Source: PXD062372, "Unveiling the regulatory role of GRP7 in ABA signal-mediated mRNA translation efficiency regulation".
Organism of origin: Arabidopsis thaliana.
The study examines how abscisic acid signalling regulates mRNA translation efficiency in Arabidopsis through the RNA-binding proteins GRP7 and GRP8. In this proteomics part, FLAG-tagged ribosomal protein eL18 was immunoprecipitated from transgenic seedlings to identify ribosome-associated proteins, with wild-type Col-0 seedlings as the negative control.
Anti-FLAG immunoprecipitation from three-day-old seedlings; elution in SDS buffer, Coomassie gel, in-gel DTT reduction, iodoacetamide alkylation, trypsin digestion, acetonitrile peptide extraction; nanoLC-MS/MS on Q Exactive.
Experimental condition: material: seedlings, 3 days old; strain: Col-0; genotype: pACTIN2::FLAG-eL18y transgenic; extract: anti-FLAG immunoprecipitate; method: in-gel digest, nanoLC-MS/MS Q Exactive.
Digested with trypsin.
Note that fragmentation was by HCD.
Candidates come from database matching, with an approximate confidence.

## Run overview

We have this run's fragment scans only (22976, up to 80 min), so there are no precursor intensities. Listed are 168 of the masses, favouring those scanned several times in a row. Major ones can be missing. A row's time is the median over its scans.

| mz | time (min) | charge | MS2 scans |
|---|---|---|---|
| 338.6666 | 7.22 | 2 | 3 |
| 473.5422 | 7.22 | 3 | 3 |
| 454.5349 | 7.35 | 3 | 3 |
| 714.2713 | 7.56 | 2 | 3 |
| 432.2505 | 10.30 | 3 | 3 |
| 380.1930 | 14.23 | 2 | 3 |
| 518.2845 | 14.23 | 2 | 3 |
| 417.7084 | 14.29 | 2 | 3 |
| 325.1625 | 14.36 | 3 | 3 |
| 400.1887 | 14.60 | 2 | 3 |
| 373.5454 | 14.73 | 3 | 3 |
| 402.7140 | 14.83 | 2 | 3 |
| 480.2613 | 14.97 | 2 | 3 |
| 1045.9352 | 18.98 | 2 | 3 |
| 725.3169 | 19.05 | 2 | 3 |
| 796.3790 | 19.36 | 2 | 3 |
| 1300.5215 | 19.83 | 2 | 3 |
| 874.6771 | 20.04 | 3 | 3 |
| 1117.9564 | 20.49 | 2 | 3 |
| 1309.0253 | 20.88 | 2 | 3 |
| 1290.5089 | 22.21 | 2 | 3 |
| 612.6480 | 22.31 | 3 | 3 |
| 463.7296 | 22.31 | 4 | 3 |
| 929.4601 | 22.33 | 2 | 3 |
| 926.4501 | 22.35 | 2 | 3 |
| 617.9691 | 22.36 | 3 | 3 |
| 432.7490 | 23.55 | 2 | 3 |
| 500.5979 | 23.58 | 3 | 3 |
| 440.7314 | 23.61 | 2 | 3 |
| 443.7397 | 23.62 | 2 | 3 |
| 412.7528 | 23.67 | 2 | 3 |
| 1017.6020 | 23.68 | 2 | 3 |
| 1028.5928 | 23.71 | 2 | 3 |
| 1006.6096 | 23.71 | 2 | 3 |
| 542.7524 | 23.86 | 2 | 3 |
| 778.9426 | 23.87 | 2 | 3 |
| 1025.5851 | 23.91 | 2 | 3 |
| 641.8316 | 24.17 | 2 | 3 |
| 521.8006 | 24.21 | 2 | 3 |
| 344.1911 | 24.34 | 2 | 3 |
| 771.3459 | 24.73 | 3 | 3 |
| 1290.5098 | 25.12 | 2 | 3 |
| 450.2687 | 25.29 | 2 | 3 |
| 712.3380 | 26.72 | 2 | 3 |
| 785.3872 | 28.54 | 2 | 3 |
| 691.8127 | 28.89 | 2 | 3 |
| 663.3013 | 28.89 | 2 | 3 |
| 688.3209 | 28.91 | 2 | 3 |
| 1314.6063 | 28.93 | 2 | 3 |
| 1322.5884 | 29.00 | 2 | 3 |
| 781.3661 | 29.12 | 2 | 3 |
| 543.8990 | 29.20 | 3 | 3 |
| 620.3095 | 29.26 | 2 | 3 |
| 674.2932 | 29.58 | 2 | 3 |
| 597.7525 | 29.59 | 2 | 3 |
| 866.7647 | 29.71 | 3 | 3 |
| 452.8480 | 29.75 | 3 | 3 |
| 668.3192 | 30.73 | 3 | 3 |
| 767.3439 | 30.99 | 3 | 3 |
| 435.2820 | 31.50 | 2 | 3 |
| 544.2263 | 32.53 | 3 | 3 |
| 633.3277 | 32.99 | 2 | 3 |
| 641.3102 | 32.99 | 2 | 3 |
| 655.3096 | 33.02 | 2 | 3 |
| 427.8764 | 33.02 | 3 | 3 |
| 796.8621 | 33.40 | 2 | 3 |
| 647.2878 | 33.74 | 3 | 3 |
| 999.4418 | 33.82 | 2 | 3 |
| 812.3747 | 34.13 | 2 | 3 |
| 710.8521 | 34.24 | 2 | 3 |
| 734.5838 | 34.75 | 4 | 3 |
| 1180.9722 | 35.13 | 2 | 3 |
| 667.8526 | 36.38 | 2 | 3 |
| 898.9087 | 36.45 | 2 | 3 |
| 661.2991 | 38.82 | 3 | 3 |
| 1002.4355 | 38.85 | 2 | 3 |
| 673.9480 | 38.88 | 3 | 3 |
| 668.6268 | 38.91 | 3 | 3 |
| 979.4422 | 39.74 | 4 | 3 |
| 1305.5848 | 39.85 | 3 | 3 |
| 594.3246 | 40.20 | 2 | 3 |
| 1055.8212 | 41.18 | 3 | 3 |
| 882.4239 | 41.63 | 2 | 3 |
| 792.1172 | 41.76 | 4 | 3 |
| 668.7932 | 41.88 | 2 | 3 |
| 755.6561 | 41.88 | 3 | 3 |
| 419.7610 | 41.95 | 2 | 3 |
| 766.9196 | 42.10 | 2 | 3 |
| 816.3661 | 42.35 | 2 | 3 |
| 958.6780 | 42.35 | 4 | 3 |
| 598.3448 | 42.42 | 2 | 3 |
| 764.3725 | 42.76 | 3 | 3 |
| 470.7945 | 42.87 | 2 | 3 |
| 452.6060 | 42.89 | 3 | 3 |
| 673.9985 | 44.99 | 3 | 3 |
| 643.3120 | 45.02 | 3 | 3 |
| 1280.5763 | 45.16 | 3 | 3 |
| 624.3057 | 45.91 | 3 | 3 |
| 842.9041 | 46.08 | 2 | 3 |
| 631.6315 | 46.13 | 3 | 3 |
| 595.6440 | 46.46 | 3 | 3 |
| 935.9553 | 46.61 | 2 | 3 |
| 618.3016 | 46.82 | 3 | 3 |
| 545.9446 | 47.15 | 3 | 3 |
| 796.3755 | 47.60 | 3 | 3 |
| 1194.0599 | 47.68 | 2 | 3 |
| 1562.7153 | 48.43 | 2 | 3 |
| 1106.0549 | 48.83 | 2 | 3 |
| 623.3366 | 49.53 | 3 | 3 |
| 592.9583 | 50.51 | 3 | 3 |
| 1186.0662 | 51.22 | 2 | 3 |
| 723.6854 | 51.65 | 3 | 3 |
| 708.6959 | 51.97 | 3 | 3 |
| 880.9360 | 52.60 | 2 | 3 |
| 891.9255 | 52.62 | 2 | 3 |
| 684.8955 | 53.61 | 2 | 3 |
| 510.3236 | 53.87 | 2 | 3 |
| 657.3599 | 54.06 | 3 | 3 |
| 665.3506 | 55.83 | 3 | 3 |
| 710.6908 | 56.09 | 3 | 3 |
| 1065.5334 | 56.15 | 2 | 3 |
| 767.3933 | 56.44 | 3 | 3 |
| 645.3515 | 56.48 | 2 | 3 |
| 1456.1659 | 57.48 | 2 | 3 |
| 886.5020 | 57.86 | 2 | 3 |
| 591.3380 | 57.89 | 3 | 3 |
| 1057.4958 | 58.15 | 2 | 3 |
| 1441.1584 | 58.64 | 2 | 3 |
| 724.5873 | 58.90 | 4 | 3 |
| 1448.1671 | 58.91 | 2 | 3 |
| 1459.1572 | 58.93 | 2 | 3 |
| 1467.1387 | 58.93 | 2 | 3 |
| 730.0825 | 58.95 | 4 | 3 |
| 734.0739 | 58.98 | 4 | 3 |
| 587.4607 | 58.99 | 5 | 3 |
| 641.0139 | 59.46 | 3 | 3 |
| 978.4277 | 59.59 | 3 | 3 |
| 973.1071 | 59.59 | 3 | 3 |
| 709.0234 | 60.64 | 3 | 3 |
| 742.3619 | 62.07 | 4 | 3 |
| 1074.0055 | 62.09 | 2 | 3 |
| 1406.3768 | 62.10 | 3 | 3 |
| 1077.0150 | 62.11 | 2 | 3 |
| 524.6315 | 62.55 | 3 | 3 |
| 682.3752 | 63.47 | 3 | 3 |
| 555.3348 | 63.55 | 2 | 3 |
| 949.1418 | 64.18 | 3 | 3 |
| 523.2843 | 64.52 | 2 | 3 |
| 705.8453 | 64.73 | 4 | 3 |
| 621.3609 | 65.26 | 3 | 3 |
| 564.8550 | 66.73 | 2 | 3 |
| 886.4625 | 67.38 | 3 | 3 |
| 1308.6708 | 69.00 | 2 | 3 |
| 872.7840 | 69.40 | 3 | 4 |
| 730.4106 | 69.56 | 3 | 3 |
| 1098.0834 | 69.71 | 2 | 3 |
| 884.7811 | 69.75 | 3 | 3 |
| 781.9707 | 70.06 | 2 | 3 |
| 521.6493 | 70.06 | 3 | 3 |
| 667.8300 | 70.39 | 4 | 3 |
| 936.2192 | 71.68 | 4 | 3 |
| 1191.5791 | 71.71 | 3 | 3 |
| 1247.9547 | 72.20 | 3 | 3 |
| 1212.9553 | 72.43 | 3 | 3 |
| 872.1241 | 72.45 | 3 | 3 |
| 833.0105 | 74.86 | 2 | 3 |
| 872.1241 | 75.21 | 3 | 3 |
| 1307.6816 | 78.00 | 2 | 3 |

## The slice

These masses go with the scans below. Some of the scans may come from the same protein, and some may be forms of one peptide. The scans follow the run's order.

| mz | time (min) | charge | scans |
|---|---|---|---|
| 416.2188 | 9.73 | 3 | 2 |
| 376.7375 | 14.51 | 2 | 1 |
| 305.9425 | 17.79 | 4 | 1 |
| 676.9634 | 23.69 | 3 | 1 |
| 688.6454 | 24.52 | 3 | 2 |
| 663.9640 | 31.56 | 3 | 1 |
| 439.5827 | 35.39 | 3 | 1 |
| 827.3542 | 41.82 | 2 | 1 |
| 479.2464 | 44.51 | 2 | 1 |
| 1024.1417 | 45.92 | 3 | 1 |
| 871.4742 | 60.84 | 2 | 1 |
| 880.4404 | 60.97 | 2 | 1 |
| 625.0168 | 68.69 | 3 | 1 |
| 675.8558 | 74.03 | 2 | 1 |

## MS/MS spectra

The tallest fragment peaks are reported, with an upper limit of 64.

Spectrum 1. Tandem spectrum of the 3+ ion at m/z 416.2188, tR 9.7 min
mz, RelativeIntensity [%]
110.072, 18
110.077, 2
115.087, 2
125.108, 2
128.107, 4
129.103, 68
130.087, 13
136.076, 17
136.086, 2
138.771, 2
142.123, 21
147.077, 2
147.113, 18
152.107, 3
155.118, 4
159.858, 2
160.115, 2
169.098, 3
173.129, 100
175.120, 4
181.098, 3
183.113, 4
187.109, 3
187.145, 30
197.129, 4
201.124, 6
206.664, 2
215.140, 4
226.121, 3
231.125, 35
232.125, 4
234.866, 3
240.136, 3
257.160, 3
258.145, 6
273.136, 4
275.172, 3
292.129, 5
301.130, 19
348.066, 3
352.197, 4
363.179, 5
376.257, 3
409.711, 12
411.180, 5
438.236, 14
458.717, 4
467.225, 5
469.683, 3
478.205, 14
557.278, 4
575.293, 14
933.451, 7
ID: ITVDDKHYQK
Reliability: 0.99
Ions assigned:
imm(H)	110.072
y1-H2O	129.103
y1-NH3	130.087
imm(Y)	136.076
y1	147.113
a2	187.145
b2-H2O	197.129
b2	215.140
y2-H2O	257.160
y2-NH3	258.145
y2	275.172
y5++	352.197
y6++	409.711
y3	438.236
y7-NH3++	458.717
y7++	467.225
y4	575.293
y7	933.451

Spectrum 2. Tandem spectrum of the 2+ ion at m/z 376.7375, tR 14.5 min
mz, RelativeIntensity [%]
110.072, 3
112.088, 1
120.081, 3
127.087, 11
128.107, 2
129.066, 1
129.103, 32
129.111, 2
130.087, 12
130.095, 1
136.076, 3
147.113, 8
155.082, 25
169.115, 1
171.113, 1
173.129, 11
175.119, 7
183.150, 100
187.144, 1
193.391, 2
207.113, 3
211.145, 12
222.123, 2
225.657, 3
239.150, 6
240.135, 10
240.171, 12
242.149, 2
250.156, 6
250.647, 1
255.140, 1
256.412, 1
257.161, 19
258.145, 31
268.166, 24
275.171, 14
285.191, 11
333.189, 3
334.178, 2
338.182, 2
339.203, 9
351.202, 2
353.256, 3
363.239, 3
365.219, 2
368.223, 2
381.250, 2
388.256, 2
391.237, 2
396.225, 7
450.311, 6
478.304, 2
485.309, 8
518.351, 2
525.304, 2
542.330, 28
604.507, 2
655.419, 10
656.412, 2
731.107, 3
ID: PIGPIQK
Reliability: 0.99
Ions assigned:
GP-CO internal	127.087
y1-H2O	129.103
y1-NH3	130.087
y1	147.113
GP internal	155.082
IG internal	171.113
a2	183.150
b2	211.145
a3	240.171
IQ internal	242.149
b3-H2O	250.156
y2-H2O	257.161
y2-NH3	258.145
b3	268.166
y2	275.171
PIQ internal	339.203
b4	365.219
parent-NH3++	368.223
IGPI internal	381.250
y3	388.256
GPIQ internal	396.225
a5	450.311
b5	478.304
y4	485.309
y5-NH3	525.304
y5	542.330
y6	655.419

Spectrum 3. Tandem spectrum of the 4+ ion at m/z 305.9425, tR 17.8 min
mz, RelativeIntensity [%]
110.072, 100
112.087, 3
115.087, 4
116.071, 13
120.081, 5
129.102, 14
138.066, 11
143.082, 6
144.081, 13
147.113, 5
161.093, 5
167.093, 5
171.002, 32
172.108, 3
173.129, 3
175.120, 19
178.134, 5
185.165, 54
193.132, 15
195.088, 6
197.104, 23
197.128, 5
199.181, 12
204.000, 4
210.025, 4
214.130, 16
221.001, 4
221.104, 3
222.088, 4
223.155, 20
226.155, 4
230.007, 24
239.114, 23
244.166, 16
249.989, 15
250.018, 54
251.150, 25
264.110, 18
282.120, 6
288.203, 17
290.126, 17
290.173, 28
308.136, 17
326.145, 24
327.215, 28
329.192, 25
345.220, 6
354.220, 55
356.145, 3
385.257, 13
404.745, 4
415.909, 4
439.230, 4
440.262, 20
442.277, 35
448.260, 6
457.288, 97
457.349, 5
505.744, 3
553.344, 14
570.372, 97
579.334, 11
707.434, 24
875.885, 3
ID: VILSTHLGRPK
Reliability: 0.99
Ions assigned:
imm(H)	110.072
imm(R-NH3)	112.087
y1-H2O	129.102
y1	147.113
a2	185.165
GR internal	214.130
TH-H2O internal	221.104
HL-CO internal	223.155
y2-H2O	226.155
TH internal	239.114
y2	244.166
HL internal	251.150
STH-H2O internal	308.136
STH internal	326.145
LGR internal	327.215
y6++	354.220
y7++	404.745
LSTH internal	439.230
y4-NH3	440.262
y8++	448.260
y4	457.288
y5-NH3	553.344
y5	570.372
y6	707.434

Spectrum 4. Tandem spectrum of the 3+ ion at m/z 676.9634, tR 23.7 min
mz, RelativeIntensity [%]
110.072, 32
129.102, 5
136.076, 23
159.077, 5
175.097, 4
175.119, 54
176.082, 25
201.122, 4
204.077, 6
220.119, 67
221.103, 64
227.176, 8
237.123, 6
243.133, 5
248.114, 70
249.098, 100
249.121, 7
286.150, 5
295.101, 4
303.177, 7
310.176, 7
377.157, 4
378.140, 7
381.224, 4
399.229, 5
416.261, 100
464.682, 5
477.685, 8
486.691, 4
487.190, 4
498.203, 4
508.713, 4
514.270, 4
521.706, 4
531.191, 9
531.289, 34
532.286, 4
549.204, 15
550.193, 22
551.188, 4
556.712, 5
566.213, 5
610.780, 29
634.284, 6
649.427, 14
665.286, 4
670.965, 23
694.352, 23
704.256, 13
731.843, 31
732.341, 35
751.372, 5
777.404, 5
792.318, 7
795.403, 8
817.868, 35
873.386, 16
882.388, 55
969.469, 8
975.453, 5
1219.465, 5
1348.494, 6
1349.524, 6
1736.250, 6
ID: QHEGDLEASASSTYDLQR plus a sodium ion in place of a proton (+21.982 Da), site not determined
Reliability: 0.90
Ions assigned:
imm(H)	110.072
imm(Y)	136.076
AS internal	159.077
y1	175.119
b2-H2O	248.114
b2-NH3	249.098
y2-NH3	286.150
y2	303.177
b3-H2O	377.157
b3-NH3	378.140
y3	416.261
b9-NH3++	486.691
b9-NH3++ M+1	487.190
y4	531.289
b5-H2O	549.204
b5-NH3	550.193
y17+++	634.284
parent-H2O+++	670.965
y5	694.352
y13++	731.843
y13++ M+1	732.341
y6	795.403
y15++	817.868
y16-H2O++	873.386
y16++	882.388
y8	969.469

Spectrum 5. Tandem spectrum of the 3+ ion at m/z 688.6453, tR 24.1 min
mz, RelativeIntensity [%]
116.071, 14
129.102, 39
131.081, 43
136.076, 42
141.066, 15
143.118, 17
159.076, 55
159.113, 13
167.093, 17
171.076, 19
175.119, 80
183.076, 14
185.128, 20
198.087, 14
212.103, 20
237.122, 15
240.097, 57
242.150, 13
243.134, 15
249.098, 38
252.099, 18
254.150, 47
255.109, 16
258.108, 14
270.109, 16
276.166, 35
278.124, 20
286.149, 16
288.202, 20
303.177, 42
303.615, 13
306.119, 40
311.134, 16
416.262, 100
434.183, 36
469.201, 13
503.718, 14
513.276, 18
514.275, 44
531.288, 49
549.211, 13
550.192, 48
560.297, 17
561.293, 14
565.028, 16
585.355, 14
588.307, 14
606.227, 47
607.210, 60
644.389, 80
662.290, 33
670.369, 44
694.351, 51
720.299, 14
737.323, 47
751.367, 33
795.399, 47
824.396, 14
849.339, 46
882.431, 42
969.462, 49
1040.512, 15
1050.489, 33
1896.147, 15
ID: QH(+57.02)EGDLEASASSTYDLQR
Reliability: 0.30
Lower-ranked matches: QHE(+57.02)GDLEASASSTYDLQR, 0.15; QHEGD(+57.02)LEASASSTYDLQR, 0.15; (+57.02)-QHEGDLEASASSTYDLQR, 0.10
Localization is not certain.
Ions assigned under the best match:
AS-CO internal	131.081
imm(Y)	136.076
AS-H2O internal	141.066
AS internal	159.076
y1	175.119
LQ internal	242.150
LE internal	243.134
b4++	255.109
y2-NH3	286.149
y2	303.177
b5-H2O++	303.615
b2-NH3	306.119
y3	416.262
b8++	469.201
b9-H2O++	503.718
y4-H2O	513.276
y4	531.288
b5-H2O	606.227
b5-NH3	607.210
y5	694.351
b6-NH3	720.299
b6	737.323
y6	795.399
b7-NH3	849.339
y7	882.431
y8	969.462

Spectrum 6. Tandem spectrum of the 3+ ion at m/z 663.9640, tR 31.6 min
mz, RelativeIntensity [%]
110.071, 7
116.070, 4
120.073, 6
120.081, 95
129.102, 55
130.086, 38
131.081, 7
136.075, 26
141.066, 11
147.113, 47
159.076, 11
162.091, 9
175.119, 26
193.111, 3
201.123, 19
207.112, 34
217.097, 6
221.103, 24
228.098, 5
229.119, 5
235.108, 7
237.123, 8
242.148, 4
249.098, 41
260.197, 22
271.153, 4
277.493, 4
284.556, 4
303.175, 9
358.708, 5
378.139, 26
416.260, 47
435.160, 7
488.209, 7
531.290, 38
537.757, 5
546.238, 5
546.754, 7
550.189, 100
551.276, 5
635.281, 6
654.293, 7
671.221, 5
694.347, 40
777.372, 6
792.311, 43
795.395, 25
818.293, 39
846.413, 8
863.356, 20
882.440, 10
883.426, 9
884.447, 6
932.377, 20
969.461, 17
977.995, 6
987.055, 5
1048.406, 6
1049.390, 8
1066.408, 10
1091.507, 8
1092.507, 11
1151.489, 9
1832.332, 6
Compared with scan 4, this peptide measures about 39.00 Da lighter. Shared peaks include scan 4's y1, y2, y3, y4, y5, y6 and y8.
ID: (-17.03)-QHEGDLEASASSTYDLQR
Reliability: 0.99
Ions assigned:
imm(H)	110.071
AS-CO internal	131.081
imm(Y)	136.075
AS-H2O internal	141.066
AS internal	159.076
y1	175.119
DL-CO internal	201.123
a2	221.103
DL internal	229.119
LQ internal	242.148
b2	249.098
y2	303.175
b3	378.139
y3	416.260
b4	435.160
y4	531.290
b5	550.189
y5	694.347
b7	792.311
y6	795.395
b8	863.356
y7	882.440
b9-H2O	932.377
y8	969.461

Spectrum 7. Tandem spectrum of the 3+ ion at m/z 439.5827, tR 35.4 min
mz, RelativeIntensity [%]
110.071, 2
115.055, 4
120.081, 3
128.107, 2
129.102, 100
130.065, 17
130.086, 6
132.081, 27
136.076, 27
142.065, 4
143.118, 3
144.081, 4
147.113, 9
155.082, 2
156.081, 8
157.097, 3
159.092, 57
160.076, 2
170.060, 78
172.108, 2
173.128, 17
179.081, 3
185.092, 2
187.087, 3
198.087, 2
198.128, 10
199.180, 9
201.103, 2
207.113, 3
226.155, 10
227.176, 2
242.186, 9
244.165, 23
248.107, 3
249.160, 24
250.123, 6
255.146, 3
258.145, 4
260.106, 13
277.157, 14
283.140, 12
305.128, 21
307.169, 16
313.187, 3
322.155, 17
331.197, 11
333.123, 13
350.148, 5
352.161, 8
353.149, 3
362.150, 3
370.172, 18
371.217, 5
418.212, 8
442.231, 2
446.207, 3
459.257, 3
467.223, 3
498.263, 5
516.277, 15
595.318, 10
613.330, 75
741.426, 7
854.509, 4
ID: no peptide assigned

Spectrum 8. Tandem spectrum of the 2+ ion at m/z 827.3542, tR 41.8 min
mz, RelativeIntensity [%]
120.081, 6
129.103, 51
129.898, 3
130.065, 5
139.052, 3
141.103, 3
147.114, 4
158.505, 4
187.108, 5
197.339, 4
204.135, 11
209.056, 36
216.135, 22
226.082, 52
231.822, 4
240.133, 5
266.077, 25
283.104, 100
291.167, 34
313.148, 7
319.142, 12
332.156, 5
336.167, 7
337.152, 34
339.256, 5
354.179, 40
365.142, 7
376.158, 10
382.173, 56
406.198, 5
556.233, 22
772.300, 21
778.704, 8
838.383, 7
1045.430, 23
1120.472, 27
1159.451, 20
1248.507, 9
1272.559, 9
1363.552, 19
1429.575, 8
ID: unidentified

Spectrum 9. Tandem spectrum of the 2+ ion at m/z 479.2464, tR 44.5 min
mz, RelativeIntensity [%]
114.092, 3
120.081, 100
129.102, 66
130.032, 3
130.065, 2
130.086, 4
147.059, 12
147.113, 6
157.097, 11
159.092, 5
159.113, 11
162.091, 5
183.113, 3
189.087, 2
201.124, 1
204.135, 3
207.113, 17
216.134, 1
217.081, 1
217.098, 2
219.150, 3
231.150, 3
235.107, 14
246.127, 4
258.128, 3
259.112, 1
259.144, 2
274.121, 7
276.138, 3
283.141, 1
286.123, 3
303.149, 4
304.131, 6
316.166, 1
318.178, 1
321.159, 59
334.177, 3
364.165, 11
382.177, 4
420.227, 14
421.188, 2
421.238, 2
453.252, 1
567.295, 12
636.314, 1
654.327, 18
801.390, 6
ID: GVFSFVC(+71.04)K
Reliability: 0.90
Ions assigned:
imm(F)	120.081
a2	129.102
y1-NH3	130.086
y1	147.113
b2	157.097
FS-CO internal	207.113
FS-H2O internal	217.098
FS internal	235.107
VC(+71.04)-CO internal	246.127
VC(+71.04) internal	274.121
y2-H2O	303.149
y2-NH3	304.131
VFS-H2O internal	316.166
y2	321.159
VFS internal	334.177
FSF-H2O internal	364.165
FSF internal	382.177
y3	420.227
FVC(+71.04) internal	421.188
y4	567.295
y5-H2O	636.314
y5	654.327
y6	801.390

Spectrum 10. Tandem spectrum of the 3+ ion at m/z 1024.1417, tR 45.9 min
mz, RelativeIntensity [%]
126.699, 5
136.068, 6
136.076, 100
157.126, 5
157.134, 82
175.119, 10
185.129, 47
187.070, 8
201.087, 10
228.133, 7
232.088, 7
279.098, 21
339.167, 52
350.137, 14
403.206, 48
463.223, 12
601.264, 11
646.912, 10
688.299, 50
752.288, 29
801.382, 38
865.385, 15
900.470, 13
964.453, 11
ID: ALYDAELSQM(+15.99)QTHISDTSVVLSM(+15.99)DNNR
Reliability: 0.85
Ions assigned:
imm(Y)	136.076
a2	157.134
y1	175.119
b2	185.129
DA internal	187.070
AE internal	201.087
YD internal	279.098
YDA internal	350.137
y3	403.206
b4	463.223
y6-CH4SO	688.299
y7-CH4SO	801.382
y7	865.385
y8	964.453

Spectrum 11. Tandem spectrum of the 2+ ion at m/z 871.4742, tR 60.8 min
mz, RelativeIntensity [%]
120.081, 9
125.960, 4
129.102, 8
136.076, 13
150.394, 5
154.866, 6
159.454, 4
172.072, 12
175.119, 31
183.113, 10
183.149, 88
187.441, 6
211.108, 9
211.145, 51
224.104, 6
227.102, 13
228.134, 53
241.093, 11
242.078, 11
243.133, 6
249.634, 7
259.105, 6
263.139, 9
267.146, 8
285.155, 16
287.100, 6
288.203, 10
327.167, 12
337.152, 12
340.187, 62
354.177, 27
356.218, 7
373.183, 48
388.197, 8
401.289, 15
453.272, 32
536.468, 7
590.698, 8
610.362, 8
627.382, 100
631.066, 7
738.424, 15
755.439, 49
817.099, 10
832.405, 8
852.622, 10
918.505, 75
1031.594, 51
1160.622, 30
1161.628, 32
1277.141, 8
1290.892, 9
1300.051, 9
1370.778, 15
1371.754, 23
ID: LNGSPIELYQPEILR
Reliability: 0.99
Ions assigned:
imm(Y)	136.076
NG internal	172.072
y1	175.119
PI-CO internal	183.149
b2-NH3	211.108
PI internal	211.145
PE internal	227.102
b2	228.134
NGS-H2O internal	241.093
IE internal	243.133
NGS internal	259.105
b3-H2O	267.146
b3	285.155
y2	288.203
PIE internal	340.187
b4-H2O	354.177
IEL internal	356.218
y3	401.289
PIEL internal	453.272
y5-NH3	610.362
y5	627.382
y6-NH3	738.424
y6	755.439
y7	918.505
y8	1031.594
y9	1160.622
y9 M+1	1161.628
y11	1370.778

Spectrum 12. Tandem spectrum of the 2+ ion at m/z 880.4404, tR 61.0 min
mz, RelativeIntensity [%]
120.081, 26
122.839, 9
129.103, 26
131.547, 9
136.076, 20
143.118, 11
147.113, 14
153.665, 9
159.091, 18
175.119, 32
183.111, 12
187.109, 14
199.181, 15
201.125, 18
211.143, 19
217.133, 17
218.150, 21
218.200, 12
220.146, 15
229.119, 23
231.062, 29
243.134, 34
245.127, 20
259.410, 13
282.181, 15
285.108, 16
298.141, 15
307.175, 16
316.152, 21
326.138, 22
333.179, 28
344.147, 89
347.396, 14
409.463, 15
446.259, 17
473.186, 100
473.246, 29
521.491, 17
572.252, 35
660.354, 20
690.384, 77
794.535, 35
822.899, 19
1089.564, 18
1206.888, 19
ID: DDIEVVAVNDPFIDAK
Reliability: 0.99
Ions assigned:
imm(F)	120.081
y1-H2O	129.103
y1	147.113
y2-NH3	201.125
y2	218.150
DI internal	229.119
b2	231.062
IE internal	243.134
a3	316.152
b3-H2O	326.138
y3	333.179
b3	344.147
y4	446.259
b4	473.186
b5	572.252
y6	690.384
y10	1089.564

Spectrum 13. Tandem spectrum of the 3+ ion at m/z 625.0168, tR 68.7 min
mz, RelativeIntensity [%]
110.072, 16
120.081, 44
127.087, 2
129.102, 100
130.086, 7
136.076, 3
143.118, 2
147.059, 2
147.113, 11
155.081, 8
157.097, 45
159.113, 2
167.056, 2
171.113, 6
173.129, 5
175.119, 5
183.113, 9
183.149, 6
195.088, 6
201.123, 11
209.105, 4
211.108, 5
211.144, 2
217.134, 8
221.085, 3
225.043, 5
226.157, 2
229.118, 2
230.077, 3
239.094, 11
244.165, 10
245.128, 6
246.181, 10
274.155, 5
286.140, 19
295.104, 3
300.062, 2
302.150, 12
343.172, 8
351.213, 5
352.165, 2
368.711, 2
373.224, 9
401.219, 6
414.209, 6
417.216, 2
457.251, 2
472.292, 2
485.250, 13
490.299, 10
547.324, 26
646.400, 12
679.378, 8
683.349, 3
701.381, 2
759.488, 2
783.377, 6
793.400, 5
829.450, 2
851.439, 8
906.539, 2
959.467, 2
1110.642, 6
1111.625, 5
ID: GVEVGLAHGFFLVGPFVK
Reliability: 0.99
Ions assigned:
imm(H)	110.072
imm(F)	120.081
GP-CO internal	127.087
a2	129.102
y1-NH3	130.086
GL-CO internal	143.118
y1	147.113
GP internal	155.081
b2	157.097
GL internal	171.113
HG internal	195.088
VE-CO internal	201.123
AH internal	209.105
VE-H2O internal	211.108
PF-CO internal	217.134
VE internal	229.118
PF internal	245.128
y2	246.181
b3	286.140
GPF internal	302.150
GFF internal	352.165
VGPF internal	401.219
y4-H2O	472.292
y4	490.299
y5	547.324
y6	646.400
y7	759.488
y8	906.539
y10	1110.642

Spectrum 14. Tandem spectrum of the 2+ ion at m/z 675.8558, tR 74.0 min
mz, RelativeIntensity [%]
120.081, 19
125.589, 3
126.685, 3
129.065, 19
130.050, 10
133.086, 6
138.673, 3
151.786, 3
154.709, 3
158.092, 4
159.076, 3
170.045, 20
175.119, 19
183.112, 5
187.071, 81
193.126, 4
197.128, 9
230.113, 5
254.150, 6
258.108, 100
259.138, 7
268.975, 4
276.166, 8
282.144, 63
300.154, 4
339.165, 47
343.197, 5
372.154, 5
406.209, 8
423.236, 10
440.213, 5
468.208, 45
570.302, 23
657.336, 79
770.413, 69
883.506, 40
ID: (-17.03)-QVAGEILSFFTR
Reliability: 0.99
Ions assigned:
imm(F)	120.081
AG internal	129.065
y1-NH3	158.092
GE-CO internal	159.076
y1	175.119
a2	183.112
GE internal	187.071
a3	254.150
AGE internal	258.108
y2-NH3	259.138
y2	276.166
b3	282.144
GEI internal	300.154
b4	339.165
y3-NH3	406.209
y3	423.236
a5	440.213
b5	468.208
y4	570.302
y5	657.336
y6	770.413
y7	883.506

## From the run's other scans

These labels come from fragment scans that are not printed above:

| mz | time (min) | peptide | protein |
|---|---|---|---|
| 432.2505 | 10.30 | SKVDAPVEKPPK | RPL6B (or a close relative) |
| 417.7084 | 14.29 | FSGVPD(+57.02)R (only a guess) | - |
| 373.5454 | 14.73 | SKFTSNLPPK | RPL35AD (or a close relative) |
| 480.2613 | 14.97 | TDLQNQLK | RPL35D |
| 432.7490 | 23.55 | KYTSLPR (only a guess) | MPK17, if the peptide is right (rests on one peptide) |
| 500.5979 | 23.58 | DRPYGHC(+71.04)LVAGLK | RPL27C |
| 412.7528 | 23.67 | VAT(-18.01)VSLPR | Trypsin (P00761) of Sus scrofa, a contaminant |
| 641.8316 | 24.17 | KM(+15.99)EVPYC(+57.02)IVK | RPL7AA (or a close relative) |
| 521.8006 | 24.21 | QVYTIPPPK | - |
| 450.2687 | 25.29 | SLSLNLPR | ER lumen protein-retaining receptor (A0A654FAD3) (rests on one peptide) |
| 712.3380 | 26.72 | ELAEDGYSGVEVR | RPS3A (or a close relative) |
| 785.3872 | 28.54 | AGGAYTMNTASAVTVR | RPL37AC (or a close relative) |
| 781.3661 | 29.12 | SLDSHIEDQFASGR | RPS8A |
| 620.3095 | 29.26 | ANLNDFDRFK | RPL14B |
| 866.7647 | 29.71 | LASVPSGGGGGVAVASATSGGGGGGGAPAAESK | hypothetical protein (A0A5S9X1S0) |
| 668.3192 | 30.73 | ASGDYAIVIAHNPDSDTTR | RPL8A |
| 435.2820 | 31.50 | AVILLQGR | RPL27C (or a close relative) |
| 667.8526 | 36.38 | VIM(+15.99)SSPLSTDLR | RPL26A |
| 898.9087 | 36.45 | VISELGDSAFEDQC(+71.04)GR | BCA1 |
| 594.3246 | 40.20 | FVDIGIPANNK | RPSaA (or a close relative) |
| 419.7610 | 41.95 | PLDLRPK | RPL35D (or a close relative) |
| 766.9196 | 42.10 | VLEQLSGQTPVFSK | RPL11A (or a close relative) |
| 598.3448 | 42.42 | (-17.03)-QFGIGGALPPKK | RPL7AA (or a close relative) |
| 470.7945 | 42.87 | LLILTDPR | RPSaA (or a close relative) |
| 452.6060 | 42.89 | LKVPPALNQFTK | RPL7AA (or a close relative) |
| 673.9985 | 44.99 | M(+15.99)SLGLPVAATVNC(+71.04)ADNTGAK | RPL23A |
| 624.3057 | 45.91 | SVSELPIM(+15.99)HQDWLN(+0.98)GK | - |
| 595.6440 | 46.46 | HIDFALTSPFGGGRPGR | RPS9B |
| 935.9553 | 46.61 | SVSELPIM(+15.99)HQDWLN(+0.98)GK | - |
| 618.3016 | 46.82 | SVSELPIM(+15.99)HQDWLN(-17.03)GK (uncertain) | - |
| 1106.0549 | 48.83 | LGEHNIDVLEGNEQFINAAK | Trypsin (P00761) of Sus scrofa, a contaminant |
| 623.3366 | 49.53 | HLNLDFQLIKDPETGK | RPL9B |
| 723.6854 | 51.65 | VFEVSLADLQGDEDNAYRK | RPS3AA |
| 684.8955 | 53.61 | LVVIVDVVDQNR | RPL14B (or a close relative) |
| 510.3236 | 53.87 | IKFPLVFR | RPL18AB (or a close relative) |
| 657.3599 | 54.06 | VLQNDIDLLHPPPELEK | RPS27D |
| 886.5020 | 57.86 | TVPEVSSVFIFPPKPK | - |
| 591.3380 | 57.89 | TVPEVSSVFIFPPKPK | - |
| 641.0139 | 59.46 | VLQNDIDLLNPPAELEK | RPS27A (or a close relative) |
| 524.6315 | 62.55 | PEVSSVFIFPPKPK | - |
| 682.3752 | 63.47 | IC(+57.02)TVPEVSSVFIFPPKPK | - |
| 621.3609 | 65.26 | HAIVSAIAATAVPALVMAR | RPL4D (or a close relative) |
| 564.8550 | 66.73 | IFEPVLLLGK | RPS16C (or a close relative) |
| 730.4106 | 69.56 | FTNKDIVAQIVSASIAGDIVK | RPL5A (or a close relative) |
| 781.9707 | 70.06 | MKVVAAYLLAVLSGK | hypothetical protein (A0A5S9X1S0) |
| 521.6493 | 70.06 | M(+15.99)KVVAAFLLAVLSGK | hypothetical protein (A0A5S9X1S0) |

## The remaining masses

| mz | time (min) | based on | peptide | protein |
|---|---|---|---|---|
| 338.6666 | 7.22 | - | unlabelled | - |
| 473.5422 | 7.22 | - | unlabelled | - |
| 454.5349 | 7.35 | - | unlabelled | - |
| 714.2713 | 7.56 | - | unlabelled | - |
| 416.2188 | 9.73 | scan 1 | ITVDDKHYQK | CSN1S2 of Bos taurus, a contaminant |
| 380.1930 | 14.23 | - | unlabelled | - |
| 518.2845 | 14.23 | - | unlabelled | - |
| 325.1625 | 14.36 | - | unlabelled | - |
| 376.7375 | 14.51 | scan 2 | PIGPIQK | AT2S4 |
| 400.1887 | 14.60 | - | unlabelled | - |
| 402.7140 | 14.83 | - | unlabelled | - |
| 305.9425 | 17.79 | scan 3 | VILSTHLGRPK | PGK1 (or a close relative) |
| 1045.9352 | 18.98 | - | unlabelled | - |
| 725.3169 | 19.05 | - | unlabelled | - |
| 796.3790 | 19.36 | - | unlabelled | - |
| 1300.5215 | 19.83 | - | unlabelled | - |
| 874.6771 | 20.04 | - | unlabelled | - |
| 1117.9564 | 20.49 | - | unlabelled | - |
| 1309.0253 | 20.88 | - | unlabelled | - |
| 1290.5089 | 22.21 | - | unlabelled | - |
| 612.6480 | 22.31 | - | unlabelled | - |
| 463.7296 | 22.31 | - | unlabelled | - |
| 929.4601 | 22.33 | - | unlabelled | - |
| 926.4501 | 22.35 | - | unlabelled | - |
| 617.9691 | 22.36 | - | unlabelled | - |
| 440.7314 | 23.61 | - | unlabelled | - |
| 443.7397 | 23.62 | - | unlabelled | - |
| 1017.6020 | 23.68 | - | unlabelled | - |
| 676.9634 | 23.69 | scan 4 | QHEGDLEASASSTYDLQR + a sodium ion in place of a proton (+21.982 Da) (site open) | RPP3B |
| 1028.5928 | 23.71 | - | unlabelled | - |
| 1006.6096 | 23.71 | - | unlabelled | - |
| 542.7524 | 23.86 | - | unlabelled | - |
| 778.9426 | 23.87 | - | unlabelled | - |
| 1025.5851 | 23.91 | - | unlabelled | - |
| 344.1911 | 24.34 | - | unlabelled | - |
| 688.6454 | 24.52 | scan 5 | QH(+57.02)EGDLEASASSTYDLQR (only a guess) | RPP3B, if the peptide is right |
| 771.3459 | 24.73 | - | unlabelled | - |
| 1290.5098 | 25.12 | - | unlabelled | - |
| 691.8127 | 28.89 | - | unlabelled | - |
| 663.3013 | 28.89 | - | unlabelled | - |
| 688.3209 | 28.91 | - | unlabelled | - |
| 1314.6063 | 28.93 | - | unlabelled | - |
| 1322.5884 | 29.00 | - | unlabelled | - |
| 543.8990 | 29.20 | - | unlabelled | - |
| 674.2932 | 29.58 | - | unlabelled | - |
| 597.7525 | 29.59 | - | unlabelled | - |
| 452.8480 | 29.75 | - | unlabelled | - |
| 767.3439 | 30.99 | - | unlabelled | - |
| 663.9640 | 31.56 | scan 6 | (-17.03)-QHEGDLEASASSTYDLQR | RPP3B |
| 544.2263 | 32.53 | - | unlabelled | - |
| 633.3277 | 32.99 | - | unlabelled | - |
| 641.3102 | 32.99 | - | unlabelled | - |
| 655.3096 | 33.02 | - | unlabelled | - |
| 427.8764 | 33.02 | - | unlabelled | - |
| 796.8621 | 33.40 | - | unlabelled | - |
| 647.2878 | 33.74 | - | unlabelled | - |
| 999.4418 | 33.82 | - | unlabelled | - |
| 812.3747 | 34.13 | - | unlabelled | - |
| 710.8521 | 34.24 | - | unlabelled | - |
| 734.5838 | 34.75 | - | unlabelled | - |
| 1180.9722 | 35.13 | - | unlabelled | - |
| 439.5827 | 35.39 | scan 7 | unlabelled | - |
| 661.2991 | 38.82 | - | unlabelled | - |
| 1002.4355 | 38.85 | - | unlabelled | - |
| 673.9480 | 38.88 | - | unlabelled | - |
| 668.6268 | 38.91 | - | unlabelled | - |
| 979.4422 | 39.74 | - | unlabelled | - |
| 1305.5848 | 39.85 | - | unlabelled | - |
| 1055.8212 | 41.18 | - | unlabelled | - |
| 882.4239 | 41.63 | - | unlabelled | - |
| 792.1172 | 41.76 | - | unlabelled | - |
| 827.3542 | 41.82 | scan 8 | unlabelled | - |
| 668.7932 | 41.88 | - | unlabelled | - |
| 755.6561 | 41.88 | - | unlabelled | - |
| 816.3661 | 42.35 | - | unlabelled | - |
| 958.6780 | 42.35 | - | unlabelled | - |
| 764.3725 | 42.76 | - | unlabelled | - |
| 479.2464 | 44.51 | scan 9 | GVFSFVC(+71.04)K | RPP3B |
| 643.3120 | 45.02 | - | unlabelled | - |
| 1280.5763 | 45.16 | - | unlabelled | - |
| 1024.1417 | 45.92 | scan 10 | ALYDAELSQM(+15.99)QTHISDTSVVLSM(+15.99)DNNR | KRT6A of Homo sapiens (or a close relative), a contaminant |
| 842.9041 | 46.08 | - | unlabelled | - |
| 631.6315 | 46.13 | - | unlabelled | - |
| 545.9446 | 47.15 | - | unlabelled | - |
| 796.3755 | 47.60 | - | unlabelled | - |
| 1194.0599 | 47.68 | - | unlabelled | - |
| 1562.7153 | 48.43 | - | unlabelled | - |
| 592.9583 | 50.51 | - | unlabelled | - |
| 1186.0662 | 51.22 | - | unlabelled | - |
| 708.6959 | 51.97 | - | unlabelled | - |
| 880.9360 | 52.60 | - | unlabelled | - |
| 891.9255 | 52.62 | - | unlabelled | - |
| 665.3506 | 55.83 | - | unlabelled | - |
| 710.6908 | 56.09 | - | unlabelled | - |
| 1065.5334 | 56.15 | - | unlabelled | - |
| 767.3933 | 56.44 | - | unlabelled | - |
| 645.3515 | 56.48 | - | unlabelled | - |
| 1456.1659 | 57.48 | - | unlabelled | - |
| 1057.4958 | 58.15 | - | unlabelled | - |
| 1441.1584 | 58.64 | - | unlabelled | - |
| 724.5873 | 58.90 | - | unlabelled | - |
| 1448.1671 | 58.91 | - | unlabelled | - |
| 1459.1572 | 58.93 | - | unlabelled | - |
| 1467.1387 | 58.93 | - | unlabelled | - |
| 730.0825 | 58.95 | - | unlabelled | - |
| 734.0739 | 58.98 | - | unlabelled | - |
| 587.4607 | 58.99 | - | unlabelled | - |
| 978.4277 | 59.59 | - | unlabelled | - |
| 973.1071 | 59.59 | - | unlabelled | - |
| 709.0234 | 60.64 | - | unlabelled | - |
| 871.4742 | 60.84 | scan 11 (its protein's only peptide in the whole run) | LNGSPIELYQPEILR | RPS16B (rests on one peptide) |
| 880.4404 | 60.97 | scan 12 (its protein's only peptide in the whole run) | DDIEVVAVNDPFIDAK | GAPCP1 (or a close relative) (rests on one peptide) |
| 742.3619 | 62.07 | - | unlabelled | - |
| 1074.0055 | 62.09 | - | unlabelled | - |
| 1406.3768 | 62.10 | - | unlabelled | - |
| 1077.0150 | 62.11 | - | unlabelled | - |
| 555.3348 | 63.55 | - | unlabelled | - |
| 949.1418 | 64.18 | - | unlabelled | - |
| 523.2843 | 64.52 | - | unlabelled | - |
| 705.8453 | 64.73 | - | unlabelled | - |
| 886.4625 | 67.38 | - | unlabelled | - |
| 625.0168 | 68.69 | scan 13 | GVEVGLAHGFFLVGPFVK | PSAL |
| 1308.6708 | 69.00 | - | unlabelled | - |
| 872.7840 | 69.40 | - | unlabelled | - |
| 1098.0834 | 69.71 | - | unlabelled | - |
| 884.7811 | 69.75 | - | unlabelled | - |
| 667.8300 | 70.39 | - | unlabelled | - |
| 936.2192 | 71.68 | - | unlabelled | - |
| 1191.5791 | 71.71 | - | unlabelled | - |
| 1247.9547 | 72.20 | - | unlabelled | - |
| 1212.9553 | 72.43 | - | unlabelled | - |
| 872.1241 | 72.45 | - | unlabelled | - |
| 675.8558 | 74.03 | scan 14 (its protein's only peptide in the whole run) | (-17.03)-QVAGEILSFFTR | CCB1 (rests on one peptide) |
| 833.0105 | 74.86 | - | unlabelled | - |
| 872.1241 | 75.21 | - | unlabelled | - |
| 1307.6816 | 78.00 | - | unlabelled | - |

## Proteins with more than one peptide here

- Scans 4, 6 and 9: 2 peptides of Large ribosomal subunit protein P3y (RPP3B, Q9LVC9). These scans cover residues 2-9 and 19-36 of its 120 residues. Scan 5 may belong here too.